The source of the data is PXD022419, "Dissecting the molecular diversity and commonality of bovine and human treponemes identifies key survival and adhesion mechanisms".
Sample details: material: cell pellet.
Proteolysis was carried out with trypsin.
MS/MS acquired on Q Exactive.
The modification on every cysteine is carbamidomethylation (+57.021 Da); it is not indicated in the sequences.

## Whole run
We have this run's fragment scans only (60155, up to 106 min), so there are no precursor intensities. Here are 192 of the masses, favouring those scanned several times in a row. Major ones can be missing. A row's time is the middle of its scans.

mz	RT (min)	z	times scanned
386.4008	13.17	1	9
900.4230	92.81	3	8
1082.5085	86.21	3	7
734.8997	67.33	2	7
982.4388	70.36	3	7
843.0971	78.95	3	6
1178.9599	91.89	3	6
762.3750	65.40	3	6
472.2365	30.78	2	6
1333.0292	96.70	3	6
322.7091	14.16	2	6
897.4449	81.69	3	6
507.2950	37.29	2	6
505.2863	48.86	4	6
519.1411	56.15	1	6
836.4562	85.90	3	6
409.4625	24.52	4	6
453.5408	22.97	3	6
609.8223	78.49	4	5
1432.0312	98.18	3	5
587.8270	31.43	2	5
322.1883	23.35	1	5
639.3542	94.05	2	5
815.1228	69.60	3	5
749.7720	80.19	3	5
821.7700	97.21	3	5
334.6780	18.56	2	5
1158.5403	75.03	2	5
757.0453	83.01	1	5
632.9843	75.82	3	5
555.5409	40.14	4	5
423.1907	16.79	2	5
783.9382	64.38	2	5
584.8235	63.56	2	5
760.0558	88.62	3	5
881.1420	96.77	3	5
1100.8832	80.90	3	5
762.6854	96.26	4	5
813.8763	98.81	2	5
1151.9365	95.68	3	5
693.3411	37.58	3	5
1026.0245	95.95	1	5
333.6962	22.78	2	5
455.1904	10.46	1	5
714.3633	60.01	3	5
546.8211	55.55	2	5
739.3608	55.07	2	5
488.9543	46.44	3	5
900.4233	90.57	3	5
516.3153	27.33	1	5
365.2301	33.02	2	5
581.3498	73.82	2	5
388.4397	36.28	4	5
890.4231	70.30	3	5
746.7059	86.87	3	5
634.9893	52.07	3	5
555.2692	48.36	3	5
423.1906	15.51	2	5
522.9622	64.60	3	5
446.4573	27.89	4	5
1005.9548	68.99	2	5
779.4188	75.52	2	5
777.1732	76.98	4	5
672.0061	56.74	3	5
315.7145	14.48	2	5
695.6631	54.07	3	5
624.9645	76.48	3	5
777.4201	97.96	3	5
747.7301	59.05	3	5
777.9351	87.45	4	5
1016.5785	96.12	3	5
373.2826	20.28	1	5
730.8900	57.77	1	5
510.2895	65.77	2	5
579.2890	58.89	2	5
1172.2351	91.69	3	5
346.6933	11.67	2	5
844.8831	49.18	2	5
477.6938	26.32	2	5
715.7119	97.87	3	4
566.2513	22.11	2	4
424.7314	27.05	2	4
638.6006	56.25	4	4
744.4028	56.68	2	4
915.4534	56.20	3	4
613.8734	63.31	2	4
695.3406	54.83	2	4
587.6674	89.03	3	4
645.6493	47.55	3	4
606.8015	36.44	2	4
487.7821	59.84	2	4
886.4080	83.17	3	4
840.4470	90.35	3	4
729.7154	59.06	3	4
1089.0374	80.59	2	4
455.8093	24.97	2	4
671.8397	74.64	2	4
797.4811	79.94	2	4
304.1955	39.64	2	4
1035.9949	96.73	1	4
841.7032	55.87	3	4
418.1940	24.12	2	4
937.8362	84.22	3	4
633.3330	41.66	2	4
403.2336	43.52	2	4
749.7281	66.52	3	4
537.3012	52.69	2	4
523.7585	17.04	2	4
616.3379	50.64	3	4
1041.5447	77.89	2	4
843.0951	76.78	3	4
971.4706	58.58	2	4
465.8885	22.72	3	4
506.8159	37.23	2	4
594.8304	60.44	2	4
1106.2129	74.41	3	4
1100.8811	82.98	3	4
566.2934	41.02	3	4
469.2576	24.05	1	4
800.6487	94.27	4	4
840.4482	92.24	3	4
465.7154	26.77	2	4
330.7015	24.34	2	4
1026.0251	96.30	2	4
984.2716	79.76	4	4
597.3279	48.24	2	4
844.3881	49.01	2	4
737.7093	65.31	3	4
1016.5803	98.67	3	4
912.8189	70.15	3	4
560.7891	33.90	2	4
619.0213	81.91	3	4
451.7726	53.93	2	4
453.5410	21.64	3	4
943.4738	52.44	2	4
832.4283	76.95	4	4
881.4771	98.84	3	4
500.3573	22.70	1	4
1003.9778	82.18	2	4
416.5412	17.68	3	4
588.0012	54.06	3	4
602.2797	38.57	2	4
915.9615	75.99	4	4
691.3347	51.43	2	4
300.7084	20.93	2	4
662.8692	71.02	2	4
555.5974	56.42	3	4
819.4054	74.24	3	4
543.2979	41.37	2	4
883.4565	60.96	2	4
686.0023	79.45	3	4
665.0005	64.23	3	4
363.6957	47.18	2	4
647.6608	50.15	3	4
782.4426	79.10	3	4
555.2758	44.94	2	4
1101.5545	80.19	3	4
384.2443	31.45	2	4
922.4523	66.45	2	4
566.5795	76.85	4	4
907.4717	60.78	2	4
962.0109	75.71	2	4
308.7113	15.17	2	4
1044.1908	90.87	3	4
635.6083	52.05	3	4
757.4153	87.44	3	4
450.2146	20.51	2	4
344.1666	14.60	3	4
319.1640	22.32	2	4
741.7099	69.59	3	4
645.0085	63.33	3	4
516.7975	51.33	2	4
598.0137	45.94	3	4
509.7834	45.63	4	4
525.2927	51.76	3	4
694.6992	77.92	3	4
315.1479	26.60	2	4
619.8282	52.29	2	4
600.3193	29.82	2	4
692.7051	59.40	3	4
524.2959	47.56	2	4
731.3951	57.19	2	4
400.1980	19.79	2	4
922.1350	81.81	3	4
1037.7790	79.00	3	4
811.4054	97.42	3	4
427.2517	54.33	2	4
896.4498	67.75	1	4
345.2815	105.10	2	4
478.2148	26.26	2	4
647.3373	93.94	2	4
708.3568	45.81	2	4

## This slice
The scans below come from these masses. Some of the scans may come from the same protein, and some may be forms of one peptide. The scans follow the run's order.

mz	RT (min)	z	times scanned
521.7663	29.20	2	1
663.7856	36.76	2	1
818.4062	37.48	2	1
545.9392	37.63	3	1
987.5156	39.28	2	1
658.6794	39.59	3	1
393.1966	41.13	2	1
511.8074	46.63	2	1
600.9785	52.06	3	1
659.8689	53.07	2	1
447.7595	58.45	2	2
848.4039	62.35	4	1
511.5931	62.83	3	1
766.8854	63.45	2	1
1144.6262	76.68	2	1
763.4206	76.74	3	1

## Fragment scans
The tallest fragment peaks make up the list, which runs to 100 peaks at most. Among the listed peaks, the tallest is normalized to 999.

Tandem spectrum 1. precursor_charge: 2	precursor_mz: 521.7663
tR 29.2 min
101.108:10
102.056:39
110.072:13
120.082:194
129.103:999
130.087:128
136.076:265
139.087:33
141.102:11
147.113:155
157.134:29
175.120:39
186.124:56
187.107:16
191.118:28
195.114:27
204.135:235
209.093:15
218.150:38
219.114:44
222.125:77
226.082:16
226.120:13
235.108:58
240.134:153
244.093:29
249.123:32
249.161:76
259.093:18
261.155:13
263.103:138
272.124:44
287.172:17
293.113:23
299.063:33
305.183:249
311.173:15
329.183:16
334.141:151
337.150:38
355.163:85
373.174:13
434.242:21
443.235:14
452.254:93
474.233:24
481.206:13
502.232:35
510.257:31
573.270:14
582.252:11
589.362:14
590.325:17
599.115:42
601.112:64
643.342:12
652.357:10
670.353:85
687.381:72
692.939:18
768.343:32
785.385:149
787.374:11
Call: EKDFAFTGK
Assignment confidence: secure, 99%
Assigned peaks: 101.108 = K immonium, 102.056 = a1, 120.082 = F immonium, 129.103 = y1-18, 130.087 = y1-17, 147.113 = y1, 186.124 = y2-18, 187.107 = y2-17, 204.135 = y2, 240.134 = b2-18, 287.172 = y3-18, 305.183 = y3, 334.141 = internal-DFA, 355.163 = b3-18, 373.174 = b3, 434.242 = y4-18, 452.254 = y4, 481.206 = internal-DFAF, 502.232 = b4-18, 573.270 = b5-18, 670.353 = y6, 785.385 = y7

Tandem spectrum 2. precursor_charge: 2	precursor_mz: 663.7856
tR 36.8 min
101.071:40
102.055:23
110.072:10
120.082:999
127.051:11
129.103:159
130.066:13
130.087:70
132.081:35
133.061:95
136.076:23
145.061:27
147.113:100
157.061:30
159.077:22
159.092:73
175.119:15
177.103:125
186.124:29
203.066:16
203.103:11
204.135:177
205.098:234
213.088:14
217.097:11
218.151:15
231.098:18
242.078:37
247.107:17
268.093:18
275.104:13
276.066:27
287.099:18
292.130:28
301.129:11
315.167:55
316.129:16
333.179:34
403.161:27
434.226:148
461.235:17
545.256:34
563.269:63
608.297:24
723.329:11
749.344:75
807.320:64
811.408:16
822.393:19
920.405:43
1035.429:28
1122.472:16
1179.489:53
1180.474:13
Call: FGSN[+0.9840]GNWETEGK
Assignment confidence: secure, 98%
Assigned peaks: 102.055 = E immonium, 120.082 = F immonium, 127.051 = internal-GS-18, 129.103 = y1-18, 130.087 = y1-17, 145.061 = internal-GS, 147.113 = y1, 159.092 = W immonium, 177.103 = a2, 186.124 = y2-18, 203.066 = internal-SN[+0.9840], 203.103 = internal-ET-28, 204.135 = y2, 205.098 = b2, 213.088 = internal-ET-18, 231.098 = internal-ET, 287.099 = internal-N[+0.9840]GN, 292.130 = b3, 301.129 = internal-NW, 315.167 = y3-18, 316.129 = internal-WE, 333.179 = y3, 434.226 = y4, 545.256 = y5-18, 563.269 = y5, 749.344 = y6, 920.405 = y8, 1122.472 = y10, 1179.489 = y11

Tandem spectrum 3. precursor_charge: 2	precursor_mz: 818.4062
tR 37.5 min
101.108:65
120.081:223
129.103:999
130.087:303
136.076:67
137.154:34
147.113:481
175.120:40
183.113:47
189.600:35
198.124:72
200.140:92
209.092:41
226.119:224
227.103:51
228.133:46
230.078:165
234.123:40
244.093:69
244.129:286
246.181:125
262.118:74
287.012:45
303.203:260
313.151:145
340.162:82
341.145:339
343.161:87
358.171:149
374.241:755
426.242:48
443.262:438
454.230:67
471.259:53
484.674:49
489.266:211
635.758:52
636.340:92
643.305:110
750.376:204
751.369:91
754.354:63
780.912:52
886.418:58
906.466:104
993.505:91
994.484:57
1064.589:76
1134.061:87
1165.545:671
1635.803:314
Call: KDNIGDSGVNFDAGVK
Assignment confidence: secure, 99%
Assigned peaks: 101.108 = a1, 120.081 = F immonium, 129.103 = y1-18, 130.087 = y1-17, 147.113 = y1, 200.140 = internal-NI-28, 226.119 = b2-18, 227.103 = b2-17, 228.133 = internal-NI, 230.078 = internal-DN, 234.123 = internal-NF-28, 244.093 = internal-DAG, 244.129 = b2, 246.181 = y2, 262.118 = internal-NF, 303.203 = y3, 340.162 = b3-18, 341.145 = b3-17, 343.161 = internal-DNI, 358.171 = b3, 374.241 = y4, 443.262 = a4, 454.230 = b4-17, 471.259 = b4, 489.266 = y5, 636.340 = y6, 643.305 = b6, 750.376 = y7, 754.354 = y15(2+), 886.418 = b9, 906.466 = y9, 993.505 = y10, 1165.545 = y12, 1635.803 = prec

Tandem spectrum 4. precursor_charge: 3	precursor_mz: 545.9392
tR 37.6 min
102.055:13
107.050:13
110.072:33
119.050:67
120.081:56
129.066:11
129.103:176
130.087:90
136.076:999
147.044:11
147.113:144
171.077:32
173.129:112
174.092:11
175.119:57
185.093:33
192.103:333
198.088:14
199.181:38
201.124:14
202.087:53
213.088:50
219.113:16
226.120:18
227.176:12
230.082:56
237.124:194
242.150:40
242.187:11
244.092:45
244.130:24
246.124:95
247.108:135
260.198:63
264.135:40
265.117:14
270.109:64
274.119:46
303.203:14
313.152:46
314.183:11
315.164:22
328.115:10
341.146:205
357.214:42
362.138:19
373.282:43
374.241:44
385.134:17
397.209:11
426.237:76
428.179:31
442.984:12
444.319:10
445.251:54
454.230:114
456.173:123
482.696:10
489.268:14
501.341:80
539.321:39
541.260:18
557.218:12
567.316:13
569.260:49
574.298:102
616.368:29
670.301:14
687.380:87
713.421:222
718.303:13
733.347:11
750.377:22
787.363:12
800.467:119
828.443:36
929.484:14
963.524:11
Same neutral mass as scan 3, in a different charge state and at about the same time. Recurring here: that scan's b2, y1, y3, y4, y5 and y7.
Call: KDNIGDSGVNFDAGVK
Assignment confidence: probable, 90%
Assigned peaks: 120.081 = F immonium, 129.103 = y1-18, 130.087 = y1-17, 147.113 = y1, 171.077 = b3-17(2+), 226.120 = b2-18, 244.130 = b2, 303.203 = y3, 313.152 = b6-18(2+), 341.146 = b3-17, 357.214 = y4-17, 374.241 = y4, 454.230 = b4-17, 489.268 = y5, 733.347 = y7-17, 750.377 = y7, 787.363 = b8
Probably co-isolated: YTDPDGAILK [z=2] - 260.198 = y2, 265.117 = b2, 373.282 = y3, 444.319 = y4, 501.341 = y5, 616.368 = y6, 713.421 = y7, 828.443 = y8

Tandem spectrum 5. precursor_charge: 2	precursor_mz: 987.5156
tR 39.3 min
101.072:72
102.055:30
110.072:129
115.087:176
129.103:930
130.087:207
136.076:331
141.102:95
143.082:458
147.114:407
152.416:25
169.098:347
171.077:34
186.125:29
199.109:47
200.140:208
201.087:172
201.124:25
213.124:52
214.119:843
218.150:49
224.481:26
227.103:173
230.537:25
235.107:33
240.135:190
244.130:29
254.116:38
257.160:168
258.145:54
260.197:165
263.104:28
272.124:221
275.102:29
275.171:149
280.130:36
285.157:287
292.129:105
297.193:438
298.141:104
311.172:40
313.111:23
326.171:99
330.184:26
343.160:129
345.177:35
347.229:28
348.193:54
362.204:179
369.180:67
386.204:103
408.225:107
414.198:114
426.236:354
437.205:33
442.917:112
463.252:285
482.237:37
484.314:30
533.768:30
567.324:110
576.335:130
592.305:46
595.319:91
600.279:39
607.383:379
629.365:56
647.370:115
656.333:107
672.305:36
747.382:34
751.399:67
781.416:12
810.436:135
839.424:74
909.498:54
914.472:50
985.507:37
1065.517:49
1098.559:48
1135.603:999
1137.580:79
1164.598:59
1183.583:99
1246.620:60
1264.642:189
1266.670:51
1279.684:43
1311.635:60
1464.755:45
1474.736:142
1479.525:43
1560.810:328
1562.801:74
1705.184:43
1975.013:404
Call: AAAAEPAKEPEVYALTSGAK
Assignment confidence: secure, 99%
Assigned peaks: 102.055 = E immonium, 115.087 = a2, 129.103 = y1-18, 130.087 = y1-17, 136.076 = Y immonium, 141.102 = internal-PA-28, 143.082 = b2, 147.114 = y1, 169.098 = internal-PA, 186.125 = a3, 199.109 = internal-EP-28, 200.140 = y2-18, 201.087 = internal-AE, 201.124 = y2-17, 214.119 = b3, 218.150 = y2, 227.103 = internal-EP, 235.107 = internal-YA, 254.116 = internal-AAE-18, 257.160 = y3-18, 258.145 = y3-17, 272.124 = internal-AAE, 275.171 = y3, 280.130 = internal-AEP-18, 285.157 = b4, 297.193 = internal-PAK, 298.141 = internal-AEP, 326.171 = internal-PEV, 343.160 = internal-AAAE, 345.177 = y4-17, 348.193 = internal-YAL, 362.204 = y4, 369.180 = internal-AAEP, 386.204 = a5, 414.198 = b5, 426.236 = internal-EPAK, 463.252 = y5, 576.335 = y6, 629.365 = y7-18, 647.370 = y7, 747.382 = b15-18(2+), 810.436 = y8, 839.424 = b9, 909.498 = y9, 914.472 = b19(2+), 1065.517 = b11, 1135.603 = y11, 1164.598 = b12, 1246.620 = y12-18, 1264.642 = y12, 1560.810 = y15

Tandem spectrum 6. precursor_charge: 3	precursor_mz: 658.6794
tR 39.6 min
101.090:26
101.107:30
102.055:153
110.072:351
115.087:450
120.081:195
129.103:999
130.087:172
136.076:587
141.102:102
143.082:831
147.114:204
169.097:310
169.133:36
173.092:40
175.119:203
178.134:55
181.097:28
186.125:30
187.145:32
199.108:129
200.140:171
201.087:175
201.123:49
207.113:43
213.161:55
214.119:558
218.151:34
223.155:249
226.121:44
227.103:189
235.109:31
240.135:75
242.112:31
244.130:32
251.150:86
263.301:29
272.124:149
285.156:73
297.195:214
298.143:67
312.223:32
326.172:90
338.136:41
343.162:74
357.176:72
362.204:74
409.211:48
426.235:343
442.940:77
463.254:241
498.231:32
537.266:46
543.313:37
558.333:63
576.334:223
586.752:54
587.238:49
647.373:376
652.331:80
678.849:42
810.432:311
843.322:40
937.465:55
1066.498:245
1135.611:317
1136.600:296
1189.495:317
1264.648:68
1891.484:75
The same neutral mass as scan 5, in a different charge state and at about the same time. Shared peaks include scan 5's y2, y4, y5, y6, y7, y8, y11 and y12.
Call: AAAAEPAKEPEVYALTSGAK
Assignment confidence: secure, 99%
Assigned peaks: 101.107 = K immonium, 102.055 = E immonium, 115.087 = a2, 129.103 = y1-18, 130.087 = y1-17, 136.076 = Y immonium, 141.102 = internal-PA-28, 143.082 = b2, 147.114 = y1, 169.097 = internal-PA, 173.092 = y4-17(2+), 186.125 = a3, 199.108 = internal-EP-28, 200.140 = y2-18, 201.087 = internal-AE, 201.123 = y2-17, 207.113 = internal-YA-28, 214.119 = b3, 218.151 = y2, 227.103 = internal-EP, 235.109 = internal-YA, 272.124 = internal-AAE, 285.156 = b4, 297.195 = internal-PAK, 298.143 = internal-AEP, 326.172 = internal-PEV, 343.162 = internal-AAAE, 362.204 = y4, 426.235 = internal-EPAK, 463.254 = y5, 558.333 = y6-18, 576.334 = y6, 647.373 = y7, 652.331 = internal-PAKEPE, 810.432 = y8, 1135.611 = y11, 1264.648 = y12

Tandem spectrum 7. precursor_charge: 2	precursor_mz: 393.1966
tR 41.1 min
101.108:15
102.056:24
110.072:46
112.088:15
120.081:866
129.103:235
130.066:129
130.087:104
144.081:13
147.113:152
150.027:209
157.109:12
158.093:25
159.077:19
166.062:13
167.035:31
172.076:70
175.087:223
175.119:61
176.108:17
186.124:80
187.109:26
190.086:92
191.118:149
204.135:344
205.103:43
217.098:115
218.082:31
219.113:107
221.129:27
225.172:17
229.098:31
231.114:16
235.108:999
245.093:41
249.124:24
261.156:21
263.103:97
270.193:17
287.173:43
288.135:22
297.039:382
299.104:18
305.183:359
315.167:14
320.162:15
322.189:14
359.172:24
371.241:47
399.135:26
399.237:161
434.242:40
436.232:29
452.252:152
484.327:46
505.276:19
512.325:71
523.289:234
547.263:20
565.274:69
Relative to scan 1, the neutral mass is about 257.14 Da lighter. Recurring here: scan 1's y1, y2, y3 and y4.
Call: DFAFTGK
Assignment confidence: secure, 99%
Assigned peaks: 101.108 = K immonium, 120.081 = F immonium, 129.103 = y1-18, 130.087 = y1-17, 147.113 = y1, 159.077 = internal-TG, 186.124 = y2-18, 187.109 = y2-17, 191.118 = internal-FA-28, 204.135 = y2, 219.113 = internal-FA, 221.129 = internal-FT-28, 231.114 = internal-FT-18, 235.108 = a2, 245.093 = b2-18, 249.124 = internal-FT, 263.103 = b2, 287.173 = y3-18, 305.183 = y3, 320.162 = internal-AFT, 434.242 = y4-18, 452.252 = y4, 505.276 = y5-18, 523.289 = y5
Probably co-isolated: RIELVENFR [z=3] - 175.119 = y1, 270.193 = b2, 322.189 = y2, 399.237 = b3, 436.232 = y3, 512.325 = b4, 565.274 = y4

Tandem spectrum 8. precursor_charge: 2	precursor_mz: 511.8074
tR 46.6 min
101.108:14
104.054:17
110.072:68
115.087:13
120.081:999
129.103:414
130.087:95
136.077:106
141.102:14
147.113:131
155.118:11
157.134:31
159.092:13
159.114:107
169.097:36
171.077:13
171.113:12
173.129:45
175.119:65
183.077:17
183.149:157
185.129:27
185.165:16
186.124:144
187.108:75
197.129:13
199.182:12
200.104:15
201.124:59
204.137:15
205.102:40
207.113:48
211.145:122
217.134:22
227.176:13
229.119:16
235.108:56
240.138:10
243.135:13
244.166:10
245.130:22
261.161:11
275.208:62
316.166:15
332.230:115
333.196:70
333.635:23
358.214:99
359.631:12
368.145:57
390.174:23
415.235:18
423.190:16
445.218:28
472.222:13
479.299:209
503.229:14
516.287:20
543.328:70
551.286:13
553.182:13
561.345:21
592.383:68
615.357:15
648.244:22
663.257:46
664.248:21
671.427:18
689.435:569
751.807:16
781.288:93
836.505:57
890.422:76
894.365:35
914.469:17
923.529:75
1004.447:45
Call: VSFPLFGKK
Assignment confidence: secure, 99%
Assigned peaks: 101.108 = K immonium, 120.081 = F immonium, 129.103 = y1-18, 130.087 = y1-17, 147.113 = y1, 159.114 = a2, 169.097 = b2-18, 183.149 = internal-PL-28, 186.124 = internal-GK, 187.108 = b2, 207.113 = internal-SF-28, 211.145 = internal-PL, 217.134 = internal-FP-28, 235.108 = internal-SF, 245.130 = internal-FP, 261.161 = internal-LF, 275.208 = y2, 316.166 = b3-18, 332.230 = y3, 358.214 = internal-FPL, 415.235 = internal-PLFG, 479.299 = y4, 543.328 = internal-PLFGK, 592.383 = y5, 689.435 = y6, 836.505 = y7, 923.529 = y8

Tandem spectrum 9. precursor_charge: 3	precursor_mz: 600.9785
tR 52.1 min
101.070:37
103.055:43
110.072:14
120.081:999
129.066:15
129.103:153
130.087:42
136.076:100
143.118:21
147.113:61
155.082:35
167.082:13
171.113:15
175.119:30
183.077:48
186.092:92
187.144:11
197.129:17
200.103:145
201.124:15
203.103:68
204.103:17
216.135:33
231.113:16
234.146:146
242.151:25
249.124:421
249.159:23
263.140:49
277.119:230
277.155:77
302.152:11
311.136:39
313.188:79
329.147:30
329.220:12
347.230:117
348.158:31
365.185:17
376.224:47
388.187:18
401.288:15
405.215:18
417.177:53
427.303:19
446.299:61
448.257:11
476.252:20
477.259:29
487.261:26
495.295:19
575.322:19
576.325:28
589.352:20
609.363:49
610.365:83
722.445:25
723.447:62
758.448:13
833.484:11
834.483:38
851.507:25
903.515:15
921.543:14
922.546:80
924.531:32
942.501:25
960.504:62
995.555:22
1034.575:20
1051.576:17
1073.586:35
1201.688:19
Call: FEPGFDIAGGTTLGYKK
Assignment confidence: probable, 90%
Assigned peaks: 101.070 = internal-AG-28, 120.081 = F immonium, 129.066 = internal-AG, 129.103 = y1-18, 130.087 = y1-17, 136.076 = Y immonium, 143.118 = internal-LG-28, 147.113 = y1, 155.082 = internal-PG, 171.113 = internal-LG, 203.103 = internal-TT, 242.151 = internal-IAG, 249.124 = a2, 277.119 = b2, 302.152 = internal-PGF, 417.177 = internal-PGFD, 495.295 = y4, 995.555 = y10

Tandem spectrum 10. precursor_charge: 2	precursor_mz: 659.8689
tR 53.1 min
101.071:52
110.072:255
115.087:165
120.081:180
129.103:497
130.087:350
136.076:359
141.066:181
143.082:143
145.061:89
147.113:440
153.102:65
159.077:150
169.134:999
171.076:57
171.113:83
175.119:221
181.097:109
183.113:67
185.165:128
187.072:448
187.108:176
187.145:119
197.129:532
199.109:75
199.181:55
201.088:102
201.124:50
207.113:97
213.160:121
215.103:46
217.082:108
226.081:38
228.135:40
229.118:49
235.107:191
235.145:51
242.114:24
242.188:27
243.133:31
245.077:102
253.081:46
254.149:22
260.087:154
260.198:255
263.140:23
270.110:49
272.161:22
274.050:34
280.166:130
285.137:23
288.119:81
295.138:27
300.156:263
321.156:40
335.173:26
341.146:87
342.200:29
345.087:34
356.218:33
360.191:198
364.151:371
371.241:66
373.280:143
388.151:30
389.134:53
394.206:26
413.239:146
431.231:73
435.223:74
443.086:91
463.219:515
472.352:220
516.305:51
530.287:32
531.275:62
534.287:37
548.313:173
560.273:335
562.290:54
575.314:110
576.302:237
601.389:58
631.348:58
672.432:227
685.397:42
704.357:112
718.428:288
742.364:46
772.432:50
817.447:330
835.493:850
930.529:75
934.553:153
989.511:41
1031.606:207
Call: ADTPVYAEVIIK
Assignment confidence: secure, 99%
Assigned peaks: 129.103 = y1-18, 130.087 = y1-17, 136.076 = Y immonium, 147.113 = y1, 159.077 = a2, 187.072 = b2, 242.188 = y2-18, 260.198 = y2, 270.110 = b3-18, 288.119 = b3, 300.156 = internal-AEV, 342.200 = internal-EVI, 360.191 = internal-PVY, 364.151 = internal-YAE, 373.280 = y3, 413.239 = internal-AEVI, 431.231 = internal-PVYA, 463.219 = internal-VYAE, 472.352 = y4, 516.305 = y9(2+), 560.273 = internal-PVYAE, 601.389 = y5, 672.432 = y6, 835.493 = y7, 934.553 = y8, 1031.606 = y9
Probably co-isolated: SGDEIIESLAER [z=2] - 145.061 = b2, 175.119 = y1, 260.087 = b3, 389.134 = b4, 575.314 = y5, 704.357 = y6, 817.447 = y7, 930.529 = y8

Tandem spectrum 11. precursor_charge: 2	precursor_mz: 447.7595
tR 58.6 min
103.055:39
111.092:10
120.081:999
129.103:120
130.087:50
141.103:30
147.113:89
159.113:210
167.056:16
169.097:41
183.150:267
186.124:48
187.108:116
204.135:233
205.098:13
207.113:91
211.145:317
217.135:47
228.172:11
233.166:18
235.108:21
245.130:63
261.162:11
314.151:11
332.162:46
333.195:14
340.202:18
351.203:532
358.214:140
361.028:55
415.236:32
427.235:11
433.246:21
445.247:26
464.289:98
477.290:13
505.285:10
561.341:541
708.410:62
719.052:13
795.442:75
Compared with scan 8, the neutral mass is about 128.10 Da lighter. Shared peaks include that scan's b2 and y1. Shifted by that mass: that scan's y3 to 204.135 (y2 here), y4 to 351.203 (y3 here), y5 to 464.289 (y4 here), y6 to 561.341 (y5 here), y7 to 708.410 (y6 here).
Call: VSFPLFGK
Assignment confidence: secure, 99%
Assigned peaks: 120.081 = F immonium, 129.103 = y1-18, 130.087 = y1-17, 147.113 = y1, 159.113 = a2, 169.097 = b2-18, 183.150 = internal-PL-28, 186.124 = y2-18, 187.108 = b2, 204.135 = y2, 205.098 = internal-FG, 207.113 = internal-SF-28, 211.145 = internal-PL, 217.135 = internal-FP-28, 233.166 = internal-LF-28, 235.108 = internal-SF, 245.130 = internal-FP, 261.162 = internal-LF, 314.151 = internal-SFP-18, 332.162 = internal-SFP, 333.195 = y3-18, 351.203 = y3, 358.214 = internal-FPL, 415.236 = internal-PLFG, 445.247 = internal-SFPL, 464.289 = y4, 505.285 = internal-FPLF, 561.341 = y5, 708.410 = y6, 795.442 = y7

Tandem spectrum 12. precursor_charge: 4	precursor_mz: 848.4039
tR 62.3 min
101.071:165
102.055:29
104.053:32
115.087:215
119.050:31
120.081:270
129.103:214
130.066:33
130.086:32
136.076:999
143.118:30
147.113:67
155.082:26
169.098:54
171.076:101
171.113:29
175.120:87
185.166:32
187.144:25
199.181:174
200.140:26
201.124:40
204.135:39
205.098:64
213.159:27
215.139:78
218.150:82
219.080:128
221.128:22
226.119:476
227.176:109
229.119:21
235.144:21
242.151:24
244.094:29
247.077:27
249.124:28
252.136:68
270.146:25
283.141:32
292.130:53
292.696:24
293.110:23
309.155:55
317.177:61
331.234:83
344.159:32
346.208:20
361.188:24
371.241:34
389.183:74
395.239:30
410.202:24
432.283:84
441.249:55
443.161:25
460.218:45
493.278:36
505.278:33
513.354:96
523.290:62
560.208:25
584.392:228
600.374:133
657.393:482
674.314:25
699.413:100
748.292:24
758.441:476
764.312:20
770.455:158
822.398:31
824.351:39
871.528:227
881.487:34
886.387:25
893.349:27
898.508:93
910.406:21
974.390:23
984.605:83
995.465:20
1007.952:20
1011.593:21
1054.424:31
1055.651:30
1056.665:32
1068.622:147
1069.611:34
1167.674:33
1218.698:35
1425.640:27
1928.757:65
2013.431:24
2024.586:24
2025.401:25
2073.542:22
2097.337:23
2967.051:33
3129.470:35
Call: FGSN[+0.9840]GNWETEGKSDYEGSPQYALITGPATLAK with an M+1 precursor
Assignment confidence: favoured, 70%
Other candidates: FGSNGN[+0.9840]WETEGKSDYEGSPQYALITGPATLAK with an M+1 precursor - outside chance, 20%
Assigned peaks, taking the likeliest candidate: 101.071 = Q immonium, 102.055 = E immonium, 120.081 = F immonium, 129.103 = y1-18, 130.086 = y1-17, 136.076 = Y immonium, 147.113 = y1, 155.082 = internal-GP, 169.098 = internal-PA, 187.144 = internal-IT-28, 199.181 = internal-LI-28, 200.140 = y2-18, 201.124 = y2-17, 205.098 = b2, 215.139 = internal-IT, 218.150 = y2, 226.119 = internal-PQ, 227.176 = internal-LI, 252.136 = internal-PAT-18, 270.146 = internal-PAT, 292.130 = b3, 331.234 = y3, 389.183 = internal-PQY, 432.283 = y4, 460.218 = internal-PQYA, 560.208 = b6-18, 600.374 = y6, 657.393 = y7, 758.441 = y8, 871.528 = y9, 893.349 = b8, 984.605 = y10, 1055.651 = y11, 1218.698 = y12, 1928.757 = b18-18

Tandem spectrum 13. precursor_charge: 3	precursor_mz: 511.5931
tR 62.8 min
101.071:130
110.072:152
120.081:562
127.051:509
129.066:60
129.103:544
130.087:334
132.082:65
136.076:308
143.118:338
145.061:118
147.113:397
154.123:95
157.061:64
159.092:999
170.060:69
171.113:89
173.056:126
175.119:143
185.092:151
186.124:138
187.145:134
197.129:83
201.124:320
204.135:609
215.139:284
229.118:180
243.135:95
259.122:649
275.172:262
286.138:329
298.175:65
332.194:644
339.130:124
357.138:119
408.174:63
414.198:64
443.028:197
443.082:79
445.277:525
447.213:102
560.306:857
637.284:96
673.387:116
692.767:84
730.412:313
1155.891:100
Call: GDTTLEWGIDLGAGK
Assignment confidence: secure, 99%
Assigned peaks: 101.071 = internal-GA-28, 129.066 = internal-GA, 129.103 = y1-18, 130.087 = y1-17, 143.118 = internal-GI-28, 145.061 = a2, 147.113 = y1, 159.092 = W immonium, 171.113 = internal-GI, 173.056 = b2, 186.124 = y2-18, 187.145 = internal-TL-28, 197.129 = internal-TL-18, 201.124 = internal-ID-28, 204.135 = y2, 215.139 = internal-TL, 229.118 = internal-ID, 243.135 = internal-LE, 275.172 = y3, 286.138 = internal-GID, 332.194 = y4, 357.138 = b4-18, 445.277 = y5, 560.306 = y6, 673.387 = y7, 730.412 = y8

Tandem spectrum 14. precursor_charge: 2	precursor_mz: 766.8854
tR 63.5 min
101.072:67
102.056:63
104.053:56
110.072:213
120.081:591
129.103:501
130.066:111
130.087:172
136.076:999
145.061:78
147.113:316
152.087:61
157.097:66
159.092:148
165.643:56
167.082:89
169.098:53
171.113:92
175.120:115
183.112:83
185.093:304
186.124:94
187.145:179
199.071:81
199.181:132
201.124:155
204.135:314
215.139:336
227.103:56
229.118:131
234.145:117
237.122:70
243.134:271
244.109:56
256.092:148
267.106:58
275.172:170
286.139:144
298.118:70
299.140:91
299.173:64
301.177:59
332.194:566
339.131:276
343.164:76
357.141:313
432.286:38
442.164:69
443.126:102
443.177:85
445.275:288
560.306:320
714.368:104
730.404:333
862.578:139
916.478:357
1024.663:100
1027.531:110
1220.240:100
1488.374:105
The same neutral mass as scan 13, at another charge. Shared peaks include that scan's y1, y2, y3, y4, y5, y6 and y8.
Call: GDTTLEWGIDLGAGK
Assignment confidence: secure, 99%
Assigned peaks: 102.056 = E immonium, 129.103 = y1-18, 130.087 = y1-17, 145.061 = a2, 147.113 = y1, 159.092 = W immonium, 186.124 = y2-18, 204.135 = y2, 256.092 = b3-18, 275.172 = y3, 286.139 = internal-GID, 299.173 = internal-LGAG, 332.194 = y4, 357.141 = b4-18, 445.275 = y5, 560.306 = y6, 730.404 = y8, 1027.531 = y10-18

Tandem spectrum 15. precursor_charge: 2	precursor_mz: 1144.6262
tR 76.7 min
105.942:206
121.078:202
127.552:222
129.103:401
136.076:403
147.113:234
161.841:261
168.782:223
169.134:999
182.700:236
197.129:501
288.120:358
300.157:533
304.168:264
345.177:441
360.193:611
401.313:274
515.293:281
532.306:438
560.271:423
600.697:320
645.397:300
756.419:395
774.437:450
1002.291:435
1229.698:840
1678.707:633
Relative to scan 10, the neutral mass is about 969.51 Da heavier. Recurring here: that scan's b3 and y1. Moved by the same mass: scan 10's y2 to 1229.698 (y11 here).
Call: ADTPVYAEVIIKDVELGIQSK
Assignment confidence: probable, 90%
Assigned peaks: 129.103 = y1-18, 136.076 = Y immonium, 147.113 = y1, 288.120 = b3, 300.157 = internal-AEV, 345.177 = y3-17, 360.193 = internal-PVY, 532.306 = y5, 560.271 = internal-PVYAE, 645.397 = y6, 756.419 = y7-18, 774.437 = y7, 1229.698 = y11

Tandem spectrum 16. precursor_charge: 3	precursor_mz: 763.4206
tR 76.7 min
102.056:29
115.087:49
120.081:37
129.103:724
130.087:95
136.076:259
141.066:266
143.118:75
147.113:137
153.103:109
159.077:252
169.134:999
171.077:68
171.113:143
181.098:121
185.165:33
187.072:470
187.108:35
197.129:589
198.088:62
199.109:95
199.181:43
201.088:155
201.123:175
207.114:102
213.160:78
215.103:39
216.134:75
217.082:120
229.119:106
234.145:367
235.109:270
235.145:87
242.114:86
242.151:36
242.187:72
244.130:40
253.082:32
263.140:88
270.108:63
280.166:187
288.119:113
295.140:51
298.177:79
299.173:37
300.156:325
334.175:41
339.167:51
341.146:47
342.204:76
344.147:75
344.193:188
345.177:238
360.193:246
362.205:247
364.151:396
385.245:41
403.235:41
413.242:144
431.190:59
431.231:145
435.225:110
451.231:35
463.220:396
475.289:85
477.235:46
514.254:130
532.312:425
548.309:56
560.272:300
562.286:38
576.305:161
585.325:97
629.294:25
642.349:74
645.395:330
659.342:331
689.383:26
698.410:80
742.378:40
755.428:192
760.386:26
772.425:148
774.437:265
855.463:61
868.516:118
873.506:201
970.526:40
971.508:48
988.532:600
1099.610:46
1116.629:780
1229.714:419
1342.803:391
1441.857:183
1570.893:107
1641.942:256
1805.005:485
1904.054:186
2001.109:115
The same neutral mass as scan 15, in a different charge state and at about the same time. Recurring here: that scan's b3, y1, y5, y6, y7 and y11.
Call: ADTPVYAEVIIKDVELGIQSK
Assignment confidence: secure, 99%
Assigned peaks: 102.056 = E immonium, 129.103 = y1-18, 130.087 = y1-17, 136.076 = Y immonium, 143.118 = internal-LG-28, 147.113 = y1, 159.077 = a2, 169.134 = internal-PV-28, 171.113 = internal-LG, 181.098 = internal-TP-18, 185.165 = internal-VI-28, 187.072 = b2, 187.108 = internal-DV-28, 197.129 = internal-PV, 199.109 = internal-TP, 201.088 = internal-AE, 201.123 = internal-EV-28, 207.114 = internal-YA-28, 213.160 = internal-VI, 215.103 = internal-DV, 216.134 = y2-18, 217.082 = internal-DT, 229.119 = internal-EV, 234.145 = y2, 235.109 = internal-YA, 235.145 = internal-VY-28, 242.151 = internal-IQ, 242.187 = internal-IK, 244.130 = internal-KD, 263.140 = internal-VY, 270.108 = b3-18, 280.166 = internal-TPV-18, 288.119 = b3, 298.177 = internal-TPV, 299.173 = internal-GIQ, 300.156 = internal-AEV, 334.175 = internal-VYA, 342.204 = internal-EVI, 344.147 = internal-DVE, 344.193 = y3-18, 345.177 = y3-17, 360.193 = internal-PVY, 362.205 = y3, 364.151 = internal-YAE, 413.242 = internal-AEVI, 431.231 = internal-PVYA, 463.220 = internal-VYAE, 475.289 = y4, 532.312 = y5, 560.272 = internal-PVYAE, 629.294 = b6-18, 642.349 = b12-17(2+), 645.395 = y6, 659.342 = internal-PVYAEV, 774.437 = y7, 873.506 = y8, 970.526 = y9-18, 971.508 = y9-17, 988.532 = y9, 1099.610 = y10-17, 1116.629 = y10, 1229.714 = y11, 1342.803 = y12, 1441.857 = y13, 1570.893 = y14, 1641.942 = y15, 1805.005 = y16

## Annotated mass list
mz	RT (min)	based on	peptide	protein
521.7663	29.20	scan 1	EKDFAFTGK	Major surface protein (A0AAE6IVI7)
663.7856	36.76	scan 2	FGSN[+0.9840]GNWETEGK	Major surface protein (A0AAE6IVI7)
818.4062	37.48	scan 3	KDNIGDSGVNFDAGVK	Major surface protein (A0AAE6IVI7)
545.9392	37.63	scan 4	KDNIGDSGVNFDAGVK	Major surface protein (A0AAE6IVI7)
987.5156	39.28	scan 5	AAAAEPAKEPEVYALTSGAK	Major surface protein (A0AAE6IVI7)
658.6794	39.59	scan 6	AAAAEPAKEPEVYALTSGAK	Major surface protein (A0AAE6IVI7)
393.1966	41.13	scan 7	DFAFTGK	Major surface protein (A0AAE6IVI7)
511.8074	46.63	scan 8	VSFPLFGKK	Major surface protein (A0AAE6IVI7)
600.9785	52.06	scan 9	FEPGFDIAGGTTLGYKK	Major surface protein (A0AAE6IVI7)
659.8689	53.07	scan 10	ADTPVYAEVIIK	Major surface protein (A0AAE6IVI7)
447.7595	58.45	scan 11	VSFPLFGK	Major surface protein (A0AAE6IVI7)
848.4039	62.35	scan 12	FGSN[+0.9840]GNWETEGKSDYEGSPQYALITGPATLAK with an M+1 precursor (uncertain)	Major surface protein (A0AAE6IVI7)
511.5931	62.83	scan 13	GDTTLEWGIDLGAGK	Major surface protein (A0AAE6IVI7)
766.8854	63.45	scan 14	GDTTLEWGIDLGAGK	Major surface protein (A0AAE6IVI7)
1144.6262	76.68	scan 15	ADTPVYAEVIIKDVELGIQSK	Major surface protein (A0AAE6IVI7)
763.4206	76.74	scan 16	ADTPVYAEVIIKDVELGIQSK	Major surface protein (A0AAE6IVI7)

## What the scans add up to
- Scans 1, 2, 3, 4, 5, 6, 7, 8, 9, 10, 11, 12, 13, 14, 15 and 16: 12 peptides of Major surface protein (FUT82_13720, A0AAE6IVI7, Treponema phagedenis). These scans cover residues 50-69, 74-88, 106-114, 120-140, 146-154 and 200-263 of its 582 residues.